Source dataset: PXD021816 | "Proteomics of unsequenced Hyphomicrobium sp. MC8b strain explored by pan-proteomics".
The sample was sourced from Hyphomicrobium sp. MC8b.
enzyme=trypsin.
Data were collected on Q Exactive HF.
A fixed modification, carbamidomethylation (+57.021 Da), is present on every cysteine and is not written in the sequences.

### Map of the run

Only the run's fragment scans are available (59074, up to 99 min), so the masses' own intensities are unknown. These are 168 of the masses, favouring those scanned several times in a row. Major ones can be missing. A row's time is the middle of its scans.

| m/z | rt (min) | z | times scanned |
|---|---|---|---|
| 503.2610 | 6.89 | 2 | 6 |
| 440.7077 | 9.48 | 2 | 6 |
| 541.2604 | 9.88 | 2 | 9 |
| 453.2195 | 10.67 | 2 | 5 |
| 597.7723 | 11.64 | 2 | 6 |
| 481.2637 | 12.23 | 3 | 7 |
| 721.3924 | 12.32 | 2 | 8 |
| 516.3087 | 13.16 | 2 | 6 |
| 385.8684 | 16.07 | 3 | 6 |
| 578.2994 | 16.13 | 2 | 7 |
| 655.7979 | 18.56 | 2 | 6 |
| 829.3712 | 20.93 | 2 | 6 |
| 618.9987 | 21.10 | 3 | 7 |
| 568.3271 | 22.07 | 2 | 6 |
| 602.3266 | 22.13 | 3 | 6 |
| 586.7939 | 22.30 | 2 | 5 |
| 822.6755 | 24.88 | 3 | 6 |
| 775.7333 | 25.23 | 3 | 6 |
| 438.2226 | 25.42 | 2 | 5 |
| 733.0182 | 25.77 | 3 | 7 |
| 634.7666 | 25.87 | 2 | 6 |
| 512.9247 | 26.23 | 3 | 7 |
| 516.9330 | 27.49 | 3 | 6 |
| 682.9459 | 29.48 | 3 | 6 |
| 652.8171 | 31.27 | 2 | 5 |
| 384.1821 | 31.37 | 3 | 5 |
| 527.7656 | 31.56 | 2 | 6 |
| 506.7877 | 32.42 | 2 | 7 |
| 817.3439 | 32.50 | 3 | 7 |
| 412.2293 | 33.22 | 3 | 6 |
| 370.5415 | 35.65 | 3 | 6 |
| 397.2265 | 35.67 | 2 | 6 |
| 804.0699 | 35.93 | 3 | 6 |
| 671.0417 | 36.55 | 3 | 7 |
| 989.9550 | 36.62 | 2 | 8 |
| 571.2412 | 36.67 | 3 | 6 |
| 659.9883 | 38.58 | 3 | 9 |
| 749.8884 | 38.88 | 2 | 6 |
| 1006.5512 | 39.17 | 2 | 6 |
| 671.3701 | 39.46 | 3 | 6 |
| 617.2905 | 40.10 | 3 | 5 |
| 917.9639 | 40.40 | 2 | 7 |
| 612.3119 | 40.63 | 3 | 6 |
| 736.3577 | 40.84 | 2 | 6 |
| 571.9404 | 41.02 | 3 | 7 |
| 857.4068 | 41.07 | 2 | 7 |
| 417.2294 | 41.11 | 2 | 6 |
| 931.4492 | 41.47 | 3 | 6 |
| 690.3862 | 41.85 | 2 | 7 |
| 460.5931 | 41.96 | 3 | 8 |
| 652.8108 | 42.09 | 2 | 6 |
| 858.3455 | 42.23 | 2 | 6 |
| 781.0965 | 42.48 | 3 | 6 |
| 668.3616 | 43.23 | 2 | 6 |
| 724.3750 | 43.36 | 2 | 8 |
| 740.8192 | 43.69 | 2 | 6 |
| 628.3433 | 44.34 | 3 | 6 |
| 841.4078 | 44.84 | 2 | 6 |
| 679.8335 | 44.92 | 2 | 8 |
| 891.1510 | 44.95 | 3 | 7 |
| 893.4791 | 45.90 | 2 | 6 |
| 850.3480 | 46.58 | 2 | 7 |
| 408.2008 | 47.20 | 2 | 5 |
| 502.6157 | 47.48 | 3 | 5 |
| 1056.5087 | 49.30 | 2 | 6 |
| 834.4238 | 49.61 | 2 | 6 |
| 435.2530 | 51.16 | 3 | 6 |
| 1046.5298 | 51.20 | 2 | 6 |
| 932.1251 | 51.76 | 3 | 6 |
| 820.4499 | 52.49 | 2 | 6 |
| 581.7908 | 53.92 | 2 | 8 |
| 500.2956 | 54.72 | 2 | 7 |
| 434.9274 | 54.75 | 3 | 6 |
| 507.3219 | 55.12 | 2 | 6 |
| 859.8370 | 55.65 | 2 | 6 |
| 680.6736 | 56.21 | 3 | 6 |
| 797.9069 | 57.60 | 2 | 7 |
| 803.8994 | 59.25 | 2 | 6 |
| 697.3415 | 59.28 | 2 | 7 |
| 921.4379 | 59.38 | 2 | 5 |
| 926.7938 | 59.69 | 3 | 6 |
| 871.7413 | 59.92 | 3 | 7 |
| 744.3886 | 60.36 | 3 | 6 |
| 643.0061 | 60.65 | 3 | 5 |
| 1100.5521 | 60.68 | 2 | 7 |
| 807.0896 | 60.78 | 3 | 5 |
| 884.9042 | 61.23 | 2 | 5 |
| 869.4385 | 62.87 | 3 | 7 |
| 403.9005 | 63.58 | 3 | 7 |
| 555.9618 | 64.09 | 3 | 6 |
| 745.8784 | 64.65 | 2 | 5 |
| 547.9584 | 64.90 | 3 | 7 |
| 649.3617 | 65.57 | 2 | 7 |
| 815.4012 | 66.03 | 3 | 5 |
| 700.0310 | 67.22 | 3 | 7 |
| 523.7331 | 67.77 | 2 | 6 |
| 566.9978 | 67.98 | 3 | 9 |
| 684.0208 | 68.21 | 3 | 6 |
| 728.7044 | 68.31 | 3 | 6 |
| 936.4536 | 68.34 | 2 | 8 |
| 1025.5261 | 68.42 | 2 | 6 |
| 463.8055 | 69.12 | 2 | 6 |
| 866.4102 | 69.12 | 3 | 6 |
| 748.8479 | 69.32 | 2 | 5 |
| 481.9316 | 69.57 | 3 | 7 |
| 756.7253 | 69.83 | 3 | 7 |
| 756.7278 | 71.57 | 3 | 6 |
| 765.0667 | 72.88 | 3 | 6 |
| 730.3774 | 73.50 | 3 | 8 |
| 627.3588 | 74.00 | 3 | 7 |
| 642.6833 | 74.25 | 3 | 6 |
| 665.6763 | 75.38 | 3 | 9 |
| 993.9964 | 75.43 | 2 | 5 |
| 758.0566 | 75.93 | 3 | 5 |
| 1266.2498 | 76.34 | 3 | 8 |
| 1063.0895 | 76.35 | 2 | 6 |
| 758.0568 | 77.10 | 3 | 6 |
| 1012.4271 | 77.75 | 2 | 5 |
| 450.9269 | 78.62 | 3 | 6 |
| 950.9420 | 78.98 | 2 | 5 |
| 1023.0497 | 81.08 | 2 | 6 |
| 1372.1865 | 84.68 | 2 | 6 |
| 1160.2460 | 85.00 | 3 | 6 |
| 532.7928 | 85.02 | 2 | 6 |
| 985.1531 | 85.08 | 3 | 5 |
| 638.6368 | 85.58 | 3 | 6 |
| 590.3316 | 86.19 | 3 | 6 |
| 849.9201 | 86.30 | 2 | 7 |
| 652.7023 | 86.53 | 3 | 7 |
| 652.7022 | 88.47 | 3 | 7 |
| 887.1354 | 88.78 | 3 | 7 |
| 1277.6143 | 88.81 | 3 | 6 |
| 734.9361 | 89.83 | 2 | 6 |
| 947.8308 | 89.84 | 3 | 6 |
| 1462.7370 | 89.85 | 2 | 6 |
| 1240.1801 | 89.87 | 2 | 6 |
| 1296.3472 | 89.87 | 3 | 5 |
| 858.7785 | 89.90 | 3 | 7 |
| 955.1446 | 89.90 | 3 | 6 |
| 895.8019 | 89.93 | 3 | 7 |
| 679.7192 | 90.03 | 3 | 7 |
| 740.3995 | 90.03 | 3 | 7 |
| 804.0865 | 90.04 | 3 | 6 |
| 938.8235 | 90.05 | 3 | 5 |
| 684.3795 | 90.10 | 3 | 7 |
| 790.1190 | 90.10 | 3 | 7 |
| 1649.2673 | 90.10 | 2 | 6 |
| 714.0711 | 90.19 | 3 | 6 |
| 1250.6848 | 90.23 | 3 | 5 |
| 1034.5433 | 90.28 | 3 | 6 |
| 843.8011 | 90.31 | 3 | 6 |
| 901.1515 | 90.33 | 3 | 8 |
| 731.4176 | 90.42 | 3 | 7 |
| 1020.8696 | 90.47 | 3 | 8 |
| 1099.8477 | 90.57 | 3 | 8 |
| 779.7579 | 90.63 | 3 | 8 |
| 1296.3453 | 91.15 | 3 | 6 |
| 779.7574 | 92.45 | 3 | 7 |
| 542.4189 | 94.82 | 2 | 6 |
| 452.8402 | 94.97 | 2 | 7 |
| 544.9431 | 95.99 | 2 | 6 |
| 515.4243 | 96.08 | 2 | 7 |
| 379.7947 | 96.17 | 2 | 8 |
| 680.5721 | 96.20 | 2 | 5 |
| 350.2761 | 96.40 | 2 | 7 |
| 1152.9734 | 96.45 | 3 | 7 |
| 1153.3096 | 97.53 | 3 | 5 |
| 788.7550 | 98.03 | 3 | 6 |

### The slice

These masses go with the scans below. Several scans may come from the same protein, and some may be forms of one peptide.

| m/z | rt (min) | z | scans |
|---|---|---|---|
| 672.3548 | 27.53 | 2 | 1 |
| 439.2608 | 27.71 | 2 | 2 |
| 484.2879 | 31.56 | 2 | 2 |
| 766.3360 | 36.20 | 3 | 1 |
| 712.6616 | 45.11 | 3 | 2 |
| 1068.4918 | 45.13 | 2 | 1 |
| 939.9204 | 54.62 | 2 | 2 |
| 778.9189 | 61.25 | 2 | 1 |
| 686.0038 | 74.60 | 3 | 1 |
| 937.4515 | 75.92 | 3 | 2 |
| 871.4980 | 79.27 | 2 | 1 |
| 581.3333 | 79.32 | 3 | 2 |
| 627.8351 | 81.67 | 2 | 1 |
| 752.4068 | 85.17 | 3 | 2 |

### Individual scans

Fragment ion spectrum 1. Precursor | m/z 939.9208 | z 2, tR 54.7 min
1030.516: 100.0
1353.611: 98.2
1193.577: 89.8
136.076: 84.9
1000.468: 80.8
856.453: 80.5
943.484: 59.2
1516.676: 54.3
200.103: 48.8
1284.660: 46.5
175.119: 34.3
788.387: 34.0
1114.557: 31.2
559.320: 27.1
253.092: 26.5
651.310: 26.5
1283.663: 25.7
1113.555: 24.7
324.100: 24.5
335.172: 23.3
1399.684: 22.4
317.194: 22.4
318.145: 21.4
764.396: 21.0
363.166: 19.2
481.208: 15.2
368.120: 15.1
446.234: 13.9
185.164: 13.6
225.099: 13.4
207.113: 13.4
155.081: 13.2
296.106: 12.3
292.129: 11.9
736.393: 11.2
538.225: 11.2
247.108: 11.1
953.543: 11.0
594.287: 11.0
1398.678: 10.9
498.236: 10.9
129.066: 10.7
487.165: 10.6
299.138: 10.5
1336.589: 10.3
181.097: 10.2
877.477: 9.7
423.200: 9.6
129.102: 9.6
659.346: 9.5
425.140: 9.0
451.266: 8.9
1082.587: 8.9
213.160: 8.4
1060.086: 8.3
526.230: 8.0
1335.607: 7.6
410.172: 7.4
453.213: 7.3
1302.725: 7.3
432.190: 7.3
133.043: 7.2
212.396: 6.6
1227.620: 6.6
Peaks accounted for: none
Peptide call: unknown

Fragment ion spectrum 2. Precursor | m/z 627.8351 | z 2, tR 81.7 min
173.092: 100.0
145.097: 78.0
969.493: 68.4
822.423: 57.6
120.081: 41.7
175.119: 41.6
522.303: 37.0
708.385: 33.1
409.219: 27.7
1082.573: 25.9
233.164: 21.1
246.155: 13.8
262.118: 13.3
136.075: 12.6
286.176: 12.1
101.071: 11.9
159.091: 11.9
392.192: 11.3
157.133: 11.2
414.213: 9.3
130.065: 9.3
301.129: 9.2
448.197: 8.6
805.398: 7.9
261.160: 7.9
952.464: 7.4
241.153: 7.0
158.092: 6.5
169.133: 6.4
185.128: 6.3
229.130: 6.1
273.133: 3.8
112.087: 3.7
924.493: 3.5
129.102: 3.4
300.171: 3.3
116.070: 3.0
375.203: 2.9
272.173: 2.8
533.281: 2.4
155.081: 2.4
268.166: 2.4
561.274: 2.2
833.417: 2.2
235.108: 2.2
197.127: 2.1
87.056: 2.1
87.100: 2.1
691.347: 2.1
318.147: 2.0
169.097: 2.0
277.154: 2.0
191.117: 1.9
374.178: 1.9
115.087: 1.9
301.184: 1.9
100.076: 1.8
Peaks accounted for: y1 +R at 175.119; y2 +A at 246.155; y3 +Y at 409.219; y4 +L at 522.303; y5 +W at 708.385; y6 +N at 822.423; y7 +F at 969.493; y8 +L at 1082.573; b2 +TA at 173.092; b3 +L at 286.176; y1-NH3 at 158.092; y2-NH3 at 229.130; y3-NH3 at 392.192; y6-NH3 at 805.398; y7-NH3 at 952.464; y8-NH3++ at 533.281; b2-H2O at 155.081; b3-H2O at 268.166; a2 at 145.097; internal-AL-CO at 157.133; internal-AL at 185.128; internal-LF-CO at 233.164; internal-YA at 235.108; internal-LF at 261.160; internal-FN at 262.118; internal-WL-CO at 272.173; internal-NW-CO at 273.133; internal-LY at 277.154; internal-WL at 300.171; internal-NW at 301.129; internal-LFN at 375.203; internal-NWL at 414.213; internal-FNW at 448.197; imm N at 87.056; imm R-NH3 at 112.087; imm F at 120.081; imm Y at 136.075; imm W at 159.091
Peptide call: TALFNWLYAR
Reliability: very strong, 99%

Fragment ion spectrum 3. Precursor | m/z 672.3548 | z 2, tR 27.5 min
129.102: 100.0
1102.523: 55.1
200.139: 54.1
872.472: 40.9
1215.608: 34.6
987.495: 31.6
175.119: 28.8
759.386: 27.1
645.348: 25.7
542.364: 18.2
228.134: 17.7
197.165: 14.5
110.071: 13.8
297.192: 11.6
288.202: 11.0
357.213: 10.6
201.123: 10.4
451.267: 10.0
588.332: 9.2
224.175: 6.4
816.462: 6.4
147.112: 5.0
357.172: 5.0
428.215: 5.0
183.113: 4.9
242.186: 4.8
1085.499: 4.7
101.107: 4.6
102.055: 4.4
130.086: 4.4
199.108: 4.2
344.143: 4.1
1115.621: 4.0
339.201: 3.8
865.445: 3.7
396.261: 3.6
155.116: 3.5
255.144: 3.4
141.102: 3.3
Peaks accounted for: y1 +R at 175.119; y2 +I at 288.202; y3 +Y at 451.267; y4 +H at 588.332; y5 +G at 645.348; y6 +N at 759.386; y7 +L at 872.472; y8 +D at 987.495; y9 +D at 1102.523; y10 +L at 1215.608; b2 +KL at 242.186; b3 +D at 357.213; y9-NH3 at 1085.499; b2-H2O at 224.175; b3-H2O at 339.201; a1 at 101.107; internal-LN-CO at 200.139; internal-LN at 228.134; internal-LDD at 344.143; imm H at 110.071
Peptide call: KLDDLNGHYIR
Reliability: very strong, 99%

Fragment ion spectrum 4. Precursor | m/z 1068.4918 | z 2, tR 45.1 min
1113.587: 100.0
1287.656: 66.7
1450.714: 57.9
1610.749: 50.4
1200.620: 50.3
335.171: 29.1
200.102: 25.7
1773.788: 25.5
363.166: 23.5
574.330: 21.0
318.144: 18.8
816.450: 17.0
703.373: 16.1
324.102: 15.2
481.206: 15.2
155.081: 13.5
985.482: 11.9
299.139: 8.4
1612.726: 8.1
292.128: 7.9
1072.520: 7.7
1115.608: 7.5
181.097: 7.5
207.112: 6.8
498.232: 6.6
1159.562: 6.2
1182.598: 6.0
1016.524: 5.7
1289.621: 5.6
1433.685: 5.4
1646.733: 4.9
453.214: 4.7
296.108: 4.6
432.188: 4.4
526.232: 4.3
Peaks accounted for: none
Peptide call: none found

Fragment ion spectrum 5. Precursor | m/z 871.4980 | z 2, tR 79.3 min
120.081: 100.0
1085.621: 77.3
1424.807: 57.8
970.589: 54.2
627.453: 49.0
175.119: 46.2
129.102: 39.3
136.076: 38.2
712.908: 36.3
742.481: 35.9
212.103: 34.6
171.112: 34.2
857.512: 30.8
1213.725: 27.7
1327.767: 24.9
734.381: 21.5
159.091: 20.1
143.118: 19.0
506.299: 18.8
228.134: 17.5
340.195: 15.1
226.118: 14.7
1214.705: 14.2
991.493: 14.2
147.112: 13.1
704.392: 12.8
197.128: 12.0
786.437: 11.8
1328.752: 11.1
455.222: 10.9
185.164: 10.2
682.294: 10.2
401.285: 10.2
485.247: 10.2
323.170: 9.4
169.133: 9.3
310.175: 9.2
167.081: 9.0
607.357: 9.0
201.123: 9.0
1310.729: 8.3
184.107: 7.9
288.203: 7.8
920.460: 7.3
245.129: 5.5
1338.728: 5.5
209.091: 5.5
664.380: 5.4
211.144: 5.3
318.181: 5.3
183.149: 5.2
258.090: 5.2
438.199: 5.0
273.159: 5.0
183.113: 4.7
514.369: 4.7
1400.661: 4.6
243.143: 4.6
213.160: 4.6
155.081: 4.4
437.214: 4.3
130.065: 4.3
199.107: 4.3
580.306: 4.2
Peaks accounted for: y1 +R at 175.119; y2 +L at 288.203; y3 +I at 401.285; y4 +I at 514.369; y5 +L at 627.453; y6 +D at 742.481; y7 +D at 857.512; y8 +L at 970.589; y9 +D at 1085.621; y10 +K at 1213.725; y10++ at 607.357; y11 +N at 1327.767; y11++ at 664.380; y12 +P at 1424.807; y12++ at 712.908; y13++ +F at 786.437; b2 +VA at 171.112; b3 +F at 318.181; y11-NH3 at 1310.729; y12-NH3++ at 704.392; a2 at 143.118; internal-PN-CO at 184.107; internal-PN at 212.103; internal-NK at 243.143; internal-FP at 245.129; internal-PNK at 340.195; internal-PNKD at 455.222; imm F at 120.081
Peptide call: VAFPNKDLDDLIILR
Reliability: very strong, 99%

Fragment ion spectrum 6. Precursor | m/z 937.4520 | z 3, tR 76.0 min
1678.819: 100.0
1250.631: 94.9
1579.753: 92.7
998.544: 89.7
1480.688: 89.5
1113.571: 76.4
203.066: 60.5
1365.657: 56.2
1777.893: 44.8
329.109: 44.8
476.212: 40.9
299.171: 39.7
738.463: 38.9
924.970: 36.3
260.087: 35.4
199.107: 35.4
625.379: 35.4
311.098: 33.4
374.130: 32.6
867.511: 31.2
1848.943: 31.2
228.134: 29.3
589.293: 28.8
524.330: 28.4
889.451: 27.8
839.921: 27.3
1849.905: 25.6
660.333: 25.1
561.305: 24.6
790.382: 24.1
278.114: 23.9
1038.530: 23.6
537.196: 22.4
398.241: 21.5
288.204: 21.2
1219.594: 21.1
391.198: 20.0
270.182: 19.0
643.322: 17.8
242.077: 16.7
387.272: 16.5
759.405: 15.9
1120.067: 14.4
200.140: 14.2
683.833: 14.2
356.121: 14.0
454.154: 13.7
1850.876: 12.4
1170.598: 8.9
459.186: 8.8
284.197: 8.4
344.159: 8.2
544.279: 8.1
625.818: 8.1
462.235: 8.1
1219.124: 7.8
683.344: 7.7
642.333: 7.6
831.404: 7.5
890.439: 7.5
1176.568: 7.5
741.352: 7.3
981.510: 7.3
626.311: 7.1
Peaks accounted for: y2 +IR at 288.204; y3 +V at 387.272; y4 +H at 524.330; y5 +T at 625.379; y6 +I at 738.463; y7 +E at 867.511; y8 +M at 998.544; y9 +D at 1113.571; y10 +H at 1250.631; y10++ at 625.818; y11 +D at 1365.657; y11++ at 683.344; y12 +D at 1480.688; y13 +V at 1579.753; y13++ at 790.382; y14 +V at 1678.819; y14++ at 839.921; y15 +V at 1777.893; y15++ at 889.451; y16 +A at 1848.943; y16++ at 924.970; y17++ +L at 981.510; y18++ +N at 1038.530; y19++ +Y at 1120.067; y20++ +T at 1170.598; y21++ +P at 1219.124; b2 +SD at 203.066; b3 +G at 260.087; b4 +N at 374.130; y14-NH3++ at 831.404; b3-H2O at 242.077; b4-H2O at 356.121; b5-NH3 at 454.154; internal-PT at 199.107; internal-NL-CO at 200.140; internal-NL at 228.134; internal-AVV at 270.182; internal-YN at 278.114; internal-LAV at 284.197; internal-NLA at 299.171; internal-YNL at 391.198; internal-NLAV at 398.241; internal-YNLA at 462.235; internal-NPTY at 476.212; internal-PTYNLA at 660.333
Peptide call: SDGNPTYNLAVVVDDHDMEITHVIR
Reliability: very strong, 99%

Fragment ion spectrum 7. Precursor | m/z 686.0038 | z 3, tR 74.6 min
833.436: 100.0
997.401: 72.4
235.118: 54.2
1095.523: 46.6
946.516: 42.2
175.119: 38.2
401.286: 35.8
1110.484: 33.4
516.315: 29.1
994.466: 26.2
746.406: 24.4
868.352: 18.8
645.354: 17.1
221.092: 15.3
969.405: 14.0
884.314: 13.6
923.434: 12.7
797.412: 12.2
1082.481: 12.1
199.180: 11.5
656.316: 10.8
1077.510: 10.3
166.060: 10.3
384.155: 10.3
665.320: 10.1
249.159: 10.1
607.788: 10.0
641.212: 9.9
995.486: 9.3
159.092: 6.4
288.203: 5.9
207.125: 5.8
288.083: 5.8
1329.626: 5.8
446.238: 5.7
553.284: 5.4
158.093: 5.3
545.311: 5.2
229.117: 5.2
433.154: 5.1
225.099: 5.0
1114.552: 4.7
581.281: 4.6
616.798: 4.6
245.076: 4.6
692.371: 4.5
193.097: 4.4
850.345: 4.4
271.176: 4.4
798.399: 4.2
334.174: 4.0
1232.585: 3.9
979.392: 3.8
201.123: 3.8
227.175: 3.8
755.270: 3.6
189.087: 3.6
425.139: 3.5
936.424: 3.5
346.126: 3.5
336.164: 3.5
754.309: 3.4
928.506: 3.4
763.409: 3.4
Peaks accounted for: none
Peptide call: not identified

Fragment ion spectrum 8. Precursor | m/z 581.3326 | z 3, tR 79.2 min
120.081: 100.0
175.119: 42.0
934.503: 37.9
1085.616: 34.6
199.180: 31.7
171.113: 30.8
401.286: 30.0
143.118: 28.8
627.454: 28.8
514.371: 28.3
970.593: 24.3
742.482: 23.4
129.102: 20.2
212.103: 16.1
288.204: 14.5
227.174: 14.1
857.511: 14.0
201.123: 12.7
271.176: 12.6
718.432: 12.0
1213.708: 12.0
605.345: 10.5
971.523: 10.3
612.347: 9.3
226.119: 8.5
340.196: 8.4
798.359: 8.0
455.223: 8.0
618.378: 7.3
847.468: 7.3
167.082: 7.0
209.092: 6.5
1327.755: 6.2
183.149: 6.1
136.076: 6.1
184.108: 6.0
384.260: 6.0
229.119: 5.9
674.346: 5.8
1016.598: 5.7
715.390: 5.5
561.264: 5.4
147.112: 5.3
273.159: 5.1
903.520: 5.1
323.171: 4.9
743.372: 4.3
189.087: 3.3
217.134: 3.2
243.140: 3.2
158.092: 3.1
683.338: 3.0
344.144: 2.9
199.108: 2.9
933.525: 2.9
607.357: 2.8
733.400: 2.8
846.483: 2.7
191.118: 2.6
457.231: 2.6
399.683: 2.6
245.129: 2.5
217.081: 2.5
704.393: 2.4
The same neutral mass as scan 5, at another charge and at about the same time. Shared peaks include that scan's y5, y6, y7, y8, y9, y10, y10++ and y11.
Peaks accounted for: y1 +R at 175.119; y2 +L at 288.204; y3 +I at 401.286; y4 +I at 514.371; y5 +L at 627.454; y6 +D at 742.482; y7 +D at 857.511; y8 +L at 970.593; y9 +D at 1085.616; y10 +K at 1213.708; y10++ at 607.357; y11 +N at 1327.755; b2 +VA at 171.113; y1-NH3 at 158.092; y2-NH3 at 271.176; y3-NH3 at 384.260; y12-NH3++ at 704.393; a2 at 143.118; internal-PN-CO at 184.108; internal-LI-CO at 199.180; internal-DL-CO at 201.123; internal-PN at 212.103; internal-FP-CO at 217.134; internal-LI at 227.174; internal-DL at 229.119; internal-FP at 245.129; internal-PNK at 340.196; internal-DLD at 344.144; internal-PNKD at 455.223; internal-LDDL at 457.231; internal-PNKDLD at 683.338; imm F at 120.081
Peptide call: VAFPNKDLDDLIILR
Reliability: very strong, 99%

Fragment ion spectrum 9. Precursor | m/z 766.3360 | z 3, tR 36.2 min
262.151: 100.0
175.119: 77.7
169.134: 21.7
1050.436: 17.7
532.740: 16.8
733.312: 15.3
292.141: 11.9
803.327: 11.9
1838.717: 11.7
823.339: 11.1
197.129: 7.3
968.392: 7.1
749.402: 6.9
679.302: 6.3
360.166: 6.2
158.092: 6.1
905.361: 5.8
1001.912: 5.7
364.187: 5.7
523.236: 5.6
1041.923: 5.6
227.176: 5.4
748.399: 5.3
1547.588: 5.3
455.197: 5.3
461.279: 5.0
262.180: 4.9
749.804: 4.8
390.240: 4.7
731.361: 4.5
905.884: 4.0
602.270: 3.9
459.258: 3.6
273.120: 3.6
Peaks accounted for: y1 +R at 175.119; y2 +S at 262.151; y6 at 679.302; y9++ +NRD at 532.740; y13++ at 749.804; y14++ +F at 823.339; y17++ +GHY at 1001.912; y18++ +P at 1050.436; b2 +VP at 197.129; y1-NH3 at 158.092; y18-NH3++ at 1041.923; a2 at 169.134; internal-PGH at 292.141; internal-PGHYF at 602.270; internal-PGHYFM at 733.312
Peptide call: VPPGHYFMMGDNRDNSTDSR picked at isotope +1
Reliability: strong, 90%

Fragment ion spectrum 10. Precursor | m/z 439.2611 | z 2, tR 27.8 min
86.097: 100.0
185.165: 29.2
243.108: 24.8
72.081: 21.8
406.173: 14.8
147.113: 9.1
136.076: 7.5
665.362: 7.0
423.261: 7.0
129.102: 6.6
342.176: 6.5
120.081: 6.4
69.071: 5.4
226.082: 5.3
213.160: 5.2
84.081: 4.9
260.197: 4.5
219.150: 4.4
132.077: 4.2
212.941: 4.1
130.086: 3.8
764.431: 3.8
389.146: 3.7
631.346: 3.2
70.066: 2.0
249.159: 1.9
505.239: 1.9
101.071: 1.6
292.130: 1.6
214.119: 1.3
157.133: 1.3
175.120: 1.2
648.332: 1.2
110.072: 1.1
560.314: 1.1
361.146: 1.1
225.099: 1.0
Peaks accounted for: y1 +K at 147.113; y2 +I at 260.197; y3 +Y at 423.261; y5 +NQ at 665.362; y6 +V at 764.431; b2 +IV at 213.160; y1-H2O at 129.102; y1-NH3 at 130.086; y5-NH3 at 648.332; a2 at 185.165; internal-VN at 214.119; internal-NQ at 243.108; internal-QY at 292.130; internal-VNQ at 342.176; internal-NQY at 406.173; internal-VNQY at 505.239; imm V at 72.081; imm K-NH3 at 84.081; imm L/I at 86.097; imm Q at 101.071; imm Y at 136.076
Peptide call: IVNQYIK
Reliability: very strong, 98%

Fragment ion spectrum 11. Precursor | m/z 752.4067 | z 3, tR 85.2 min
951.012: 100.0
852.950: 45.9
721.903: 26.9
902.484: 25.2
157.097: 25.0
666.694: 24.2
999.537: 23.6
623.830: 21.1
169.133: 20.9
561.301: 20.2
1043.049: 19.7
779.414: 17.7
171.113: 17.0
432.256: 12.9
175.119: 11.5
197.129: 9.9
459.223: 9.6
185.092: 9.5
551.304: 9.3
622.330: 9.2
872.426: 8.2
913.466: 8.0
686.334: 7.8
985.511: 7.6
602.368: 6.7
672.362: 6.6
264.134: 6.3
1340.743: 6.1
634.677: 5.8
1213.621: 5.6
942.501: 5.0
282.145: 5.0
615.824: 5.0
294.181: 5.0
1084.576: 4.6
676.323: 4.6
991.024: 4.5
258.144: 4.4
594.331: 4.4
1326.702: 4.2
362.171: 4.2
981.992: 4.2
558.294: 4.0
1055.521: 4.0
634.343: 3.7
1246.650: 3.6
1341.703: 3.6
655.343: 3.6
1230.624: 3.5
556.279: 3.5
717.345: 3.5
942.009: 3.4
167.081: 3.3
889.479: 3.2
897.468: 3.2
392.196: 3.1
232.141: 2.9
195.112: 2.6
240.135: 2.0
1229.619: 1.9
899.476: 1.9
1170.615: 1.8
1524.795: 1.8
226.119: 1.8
Peaks accounted for: y1 +R at 175.119; y2 +G at 232.141; y4 +SL at 432.256; y5 +E at 561.301; y6 +D at 676.323; y10++ at 551.304; y11++ +E at 615.824; y12++ +L at 672.362; y13++ +V at 721.903; y14++ +N[Deamidated] at 779.414; y15++ +F at 852.950; y16++ +V at 902.484; y17++ +P at 951.012; y18++ +P at 999.537; y18+++ at 666.694; y19++ +S at 1043.049; b2 +AV at 171.113; b3 +S at 258.144; y8-NH3 at 872.426; y9-NH3 at 985.511; y10-NH3 at 1084.576; y11-NH3 at 1213.621; y12-NH3 at 1326.702; y17-H2O++ at 942.009; y17-NH3++ at 942.501; y18-NH3++ at 991.024; b3-H2O at 240.135; internal-SP-CO at 157.097; internal-SP-H2O at 167.081; internal-PV-CO at 169.133; internal-SP at 185.092; internal-PP at 195.112; internal-PV at 197.129; internal-SPP-H2O at 264.134; internal-SPP at 282.145; internal-PPV at 294.181; internal-VFN[Deamidated] at 362.171; internal-PVFN[Deamidated] at 459.223; internal-PPVFN[Deamidated] at 556.279; internal-PVFN[Deamidated]V at 558.294; internal-PPVFN[Deamidated]V at 655.343
Peptide call: AVSPPVFN[Deamidated]VLEVLGRDESLGR
Reliability: very strong, 99%

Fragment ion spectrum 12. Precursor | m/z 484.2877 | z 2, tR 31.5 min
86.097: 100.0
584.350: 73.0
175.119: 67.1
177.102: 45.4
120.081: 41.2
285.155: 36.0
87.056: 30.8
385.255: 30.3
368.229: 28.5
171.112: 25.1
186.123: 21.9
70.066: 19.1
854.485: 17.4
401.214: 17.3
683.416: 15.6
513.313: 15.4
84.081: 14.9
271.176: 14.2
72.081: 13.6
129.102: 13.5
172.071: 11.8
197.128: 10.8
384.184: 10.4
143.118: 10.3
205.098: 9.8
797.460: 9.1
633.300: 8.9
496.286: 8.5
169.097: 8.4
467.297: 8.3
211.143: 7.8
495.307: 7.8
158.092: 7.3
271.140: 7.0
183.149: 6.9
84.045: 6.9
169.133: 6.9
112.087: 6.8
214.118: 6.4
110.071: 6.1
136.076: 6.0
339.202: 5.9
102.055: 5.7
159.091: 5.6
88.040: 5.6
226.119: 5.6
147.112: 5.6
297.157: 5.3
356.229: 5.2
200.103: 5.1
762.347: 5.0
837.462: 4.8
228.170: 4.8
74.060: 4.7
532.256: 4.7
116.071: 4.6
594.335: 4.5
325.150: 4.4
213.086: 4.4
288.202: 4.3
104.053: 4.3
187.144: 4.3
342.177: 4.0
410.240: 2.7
Peaks accounted for: y1 +R at 175.119; y2 +L at 288.202; y3 +P at 385.255; y4 +Q at 513.313; y5 +A at 584.350; y6 +V at 683.416; y7 +N at 797.460; y8 +G at 854.485; b2 +LG at 171.112; b3 +N at 285.155; y1-NH3 at 158.092; y2-NH3 at 271.176; y3-NH3 at 368.229; y4-NH3 at 496.286; y8-NH3 at 837.462; a2 at 143.118; internal-GN at 172.071; internal-PL-CO at 183.149; internal-NV-CO at 186.123; internal-AQ at 200.103; internal-PL at 211.143; internal-NV at 214.118; internal-QP at 226.119; internal-GNV at 271.140; internal-AQP at 297.157; internal-QPL at 339.202; internal-GNVA at 342.177; internal-AQPL at 410.240; imm P at 70.066; imm V at 72.081; imm Q-NH3 at 84.045; imm L/I at 86.097; imm N at 87.056; imm R-NH3 at 112.087
Peptide call: LGNVAQPLR
Reliability: very strong, 99%

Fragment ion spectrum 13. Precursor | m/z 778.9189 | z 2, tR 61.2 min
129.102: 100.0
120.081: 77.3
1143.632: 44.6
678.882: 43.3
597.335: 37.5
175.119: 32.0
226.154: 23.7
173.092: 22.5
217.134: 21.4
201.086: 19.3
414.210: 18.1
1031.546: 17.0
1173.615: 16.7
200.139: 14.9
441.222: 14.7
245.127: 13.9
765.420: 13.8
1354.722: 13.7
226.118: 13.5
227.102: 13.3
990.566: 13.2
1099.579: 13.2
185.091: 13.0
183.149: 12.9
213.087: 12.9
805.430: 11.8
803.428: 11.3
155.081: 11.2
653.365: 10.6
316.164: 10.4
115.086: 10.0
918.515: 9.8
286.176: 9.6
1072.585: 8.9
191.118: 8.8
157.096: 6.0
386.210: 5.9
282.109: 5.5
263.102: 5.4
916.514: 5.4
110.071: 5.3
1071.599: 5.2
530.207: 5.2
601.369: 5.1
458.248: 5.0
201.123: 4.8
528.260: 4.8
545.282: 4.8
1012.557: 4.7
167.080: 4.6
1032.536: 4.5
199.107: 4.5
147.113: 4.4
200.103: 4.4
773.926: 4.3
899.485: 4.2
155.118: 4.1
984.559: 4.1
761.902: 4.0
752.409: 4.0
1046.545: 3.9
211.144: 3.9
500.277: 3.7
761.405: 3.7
Peaks accounted for: y1 +R at 175.119; y3 +PW at 458.248; y4 +S at 545.282; y6 +FL at 805.430; y7 +I at 918.515; y9 +PQ at 1143.632; y11++ +GR at 678.882; b2 +AE at 201.086; b4 +GR at 414.210; b7 +PQI at 752.409; b8 +F at 899.485; b9 +L at 1012.557; b10 +S at 1099.579; y3-NH3 at 441.222; y4-NH3 at 528.260; a2 at 173.092; a9 at 984.559; a10 at 1071.599; imm F at 120.081
Peptide call: AEGRPQIFLSPWR
Reliability: very strong, 99%

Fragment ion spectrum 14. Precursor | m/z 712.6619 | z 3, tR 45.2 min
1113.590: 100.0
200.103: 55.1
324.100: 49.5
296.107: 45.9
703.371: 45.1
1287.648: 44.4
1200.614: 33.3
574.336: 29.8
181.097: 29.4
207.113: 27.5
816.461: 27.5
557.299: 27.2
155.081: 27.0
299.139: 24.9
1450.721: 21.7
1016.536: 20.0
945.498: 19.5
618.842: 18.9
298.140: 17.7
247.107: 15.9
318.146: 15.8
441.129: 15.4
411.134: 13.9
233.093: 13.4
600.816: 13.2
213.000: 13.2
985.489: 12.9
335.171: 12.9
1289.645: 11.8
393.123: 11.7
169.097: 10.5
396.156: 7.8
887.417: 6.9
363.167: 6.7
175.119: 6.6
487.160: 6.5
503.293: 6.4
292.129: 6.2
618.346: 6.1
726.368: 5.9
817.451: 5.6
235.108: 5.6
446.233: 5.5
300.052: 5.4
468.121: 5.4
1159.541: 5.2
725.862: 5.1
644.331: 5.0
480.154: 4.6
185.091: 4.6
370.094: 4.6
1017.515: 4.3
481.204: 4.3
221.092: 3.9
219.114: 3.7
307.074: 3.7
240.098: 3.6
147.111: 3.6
Peaks accounted for: none
Peptide call: not identified

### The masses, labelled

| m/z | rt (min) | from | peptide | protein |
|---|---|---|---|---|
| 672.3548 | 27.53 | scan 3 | KLDDLNGHYIR | gltX |
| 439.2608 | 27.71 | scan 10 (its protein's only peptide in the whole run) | IVNQYIK | secB (rests on one peptide) |
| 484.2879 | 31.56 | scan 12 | LGNVAQPLR | gltX |
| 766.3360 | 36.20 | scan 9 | VPPGHYFMMGDNRDNSTDSR picked at isotope +1 | - |
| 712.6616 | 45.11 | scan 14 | not assigned | - |
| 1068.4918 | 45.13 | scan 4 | not assigned | - |
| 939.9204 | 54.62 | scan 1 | not assigned | - |
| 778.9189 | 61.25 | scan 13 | AEGRPQIFLSPWR | gltX |
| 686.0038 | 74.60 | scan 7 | not assigned | - |
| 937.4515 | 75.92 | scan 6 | SDGNPTYNLAVVVDDHDMEITHVIR | gltX |
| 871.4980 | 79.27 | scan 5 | VAFPNKDLDDLIILR | gltX |
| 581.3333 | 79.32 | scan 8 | VAFPNKDLDDLIILR | gltX |
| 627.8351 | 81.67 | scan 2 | TALFNWLYAR | gltX |
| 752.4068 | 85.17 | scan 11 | AVSPPVFN[Deamidated]VLEVLGRDESLGR | gltX |

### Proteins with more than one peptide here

- Scans 2, 3, 5, 6, 8, 11, 12 and 13: 7 peptides of Glutamate--tRNA ligase (gltX, A0A1I7NFV5, Hyphomicrobium facile). These scans cover residues 29-38, 121-133, 168-207, 310-320, 472-480 and 487-507 of its 513 residues.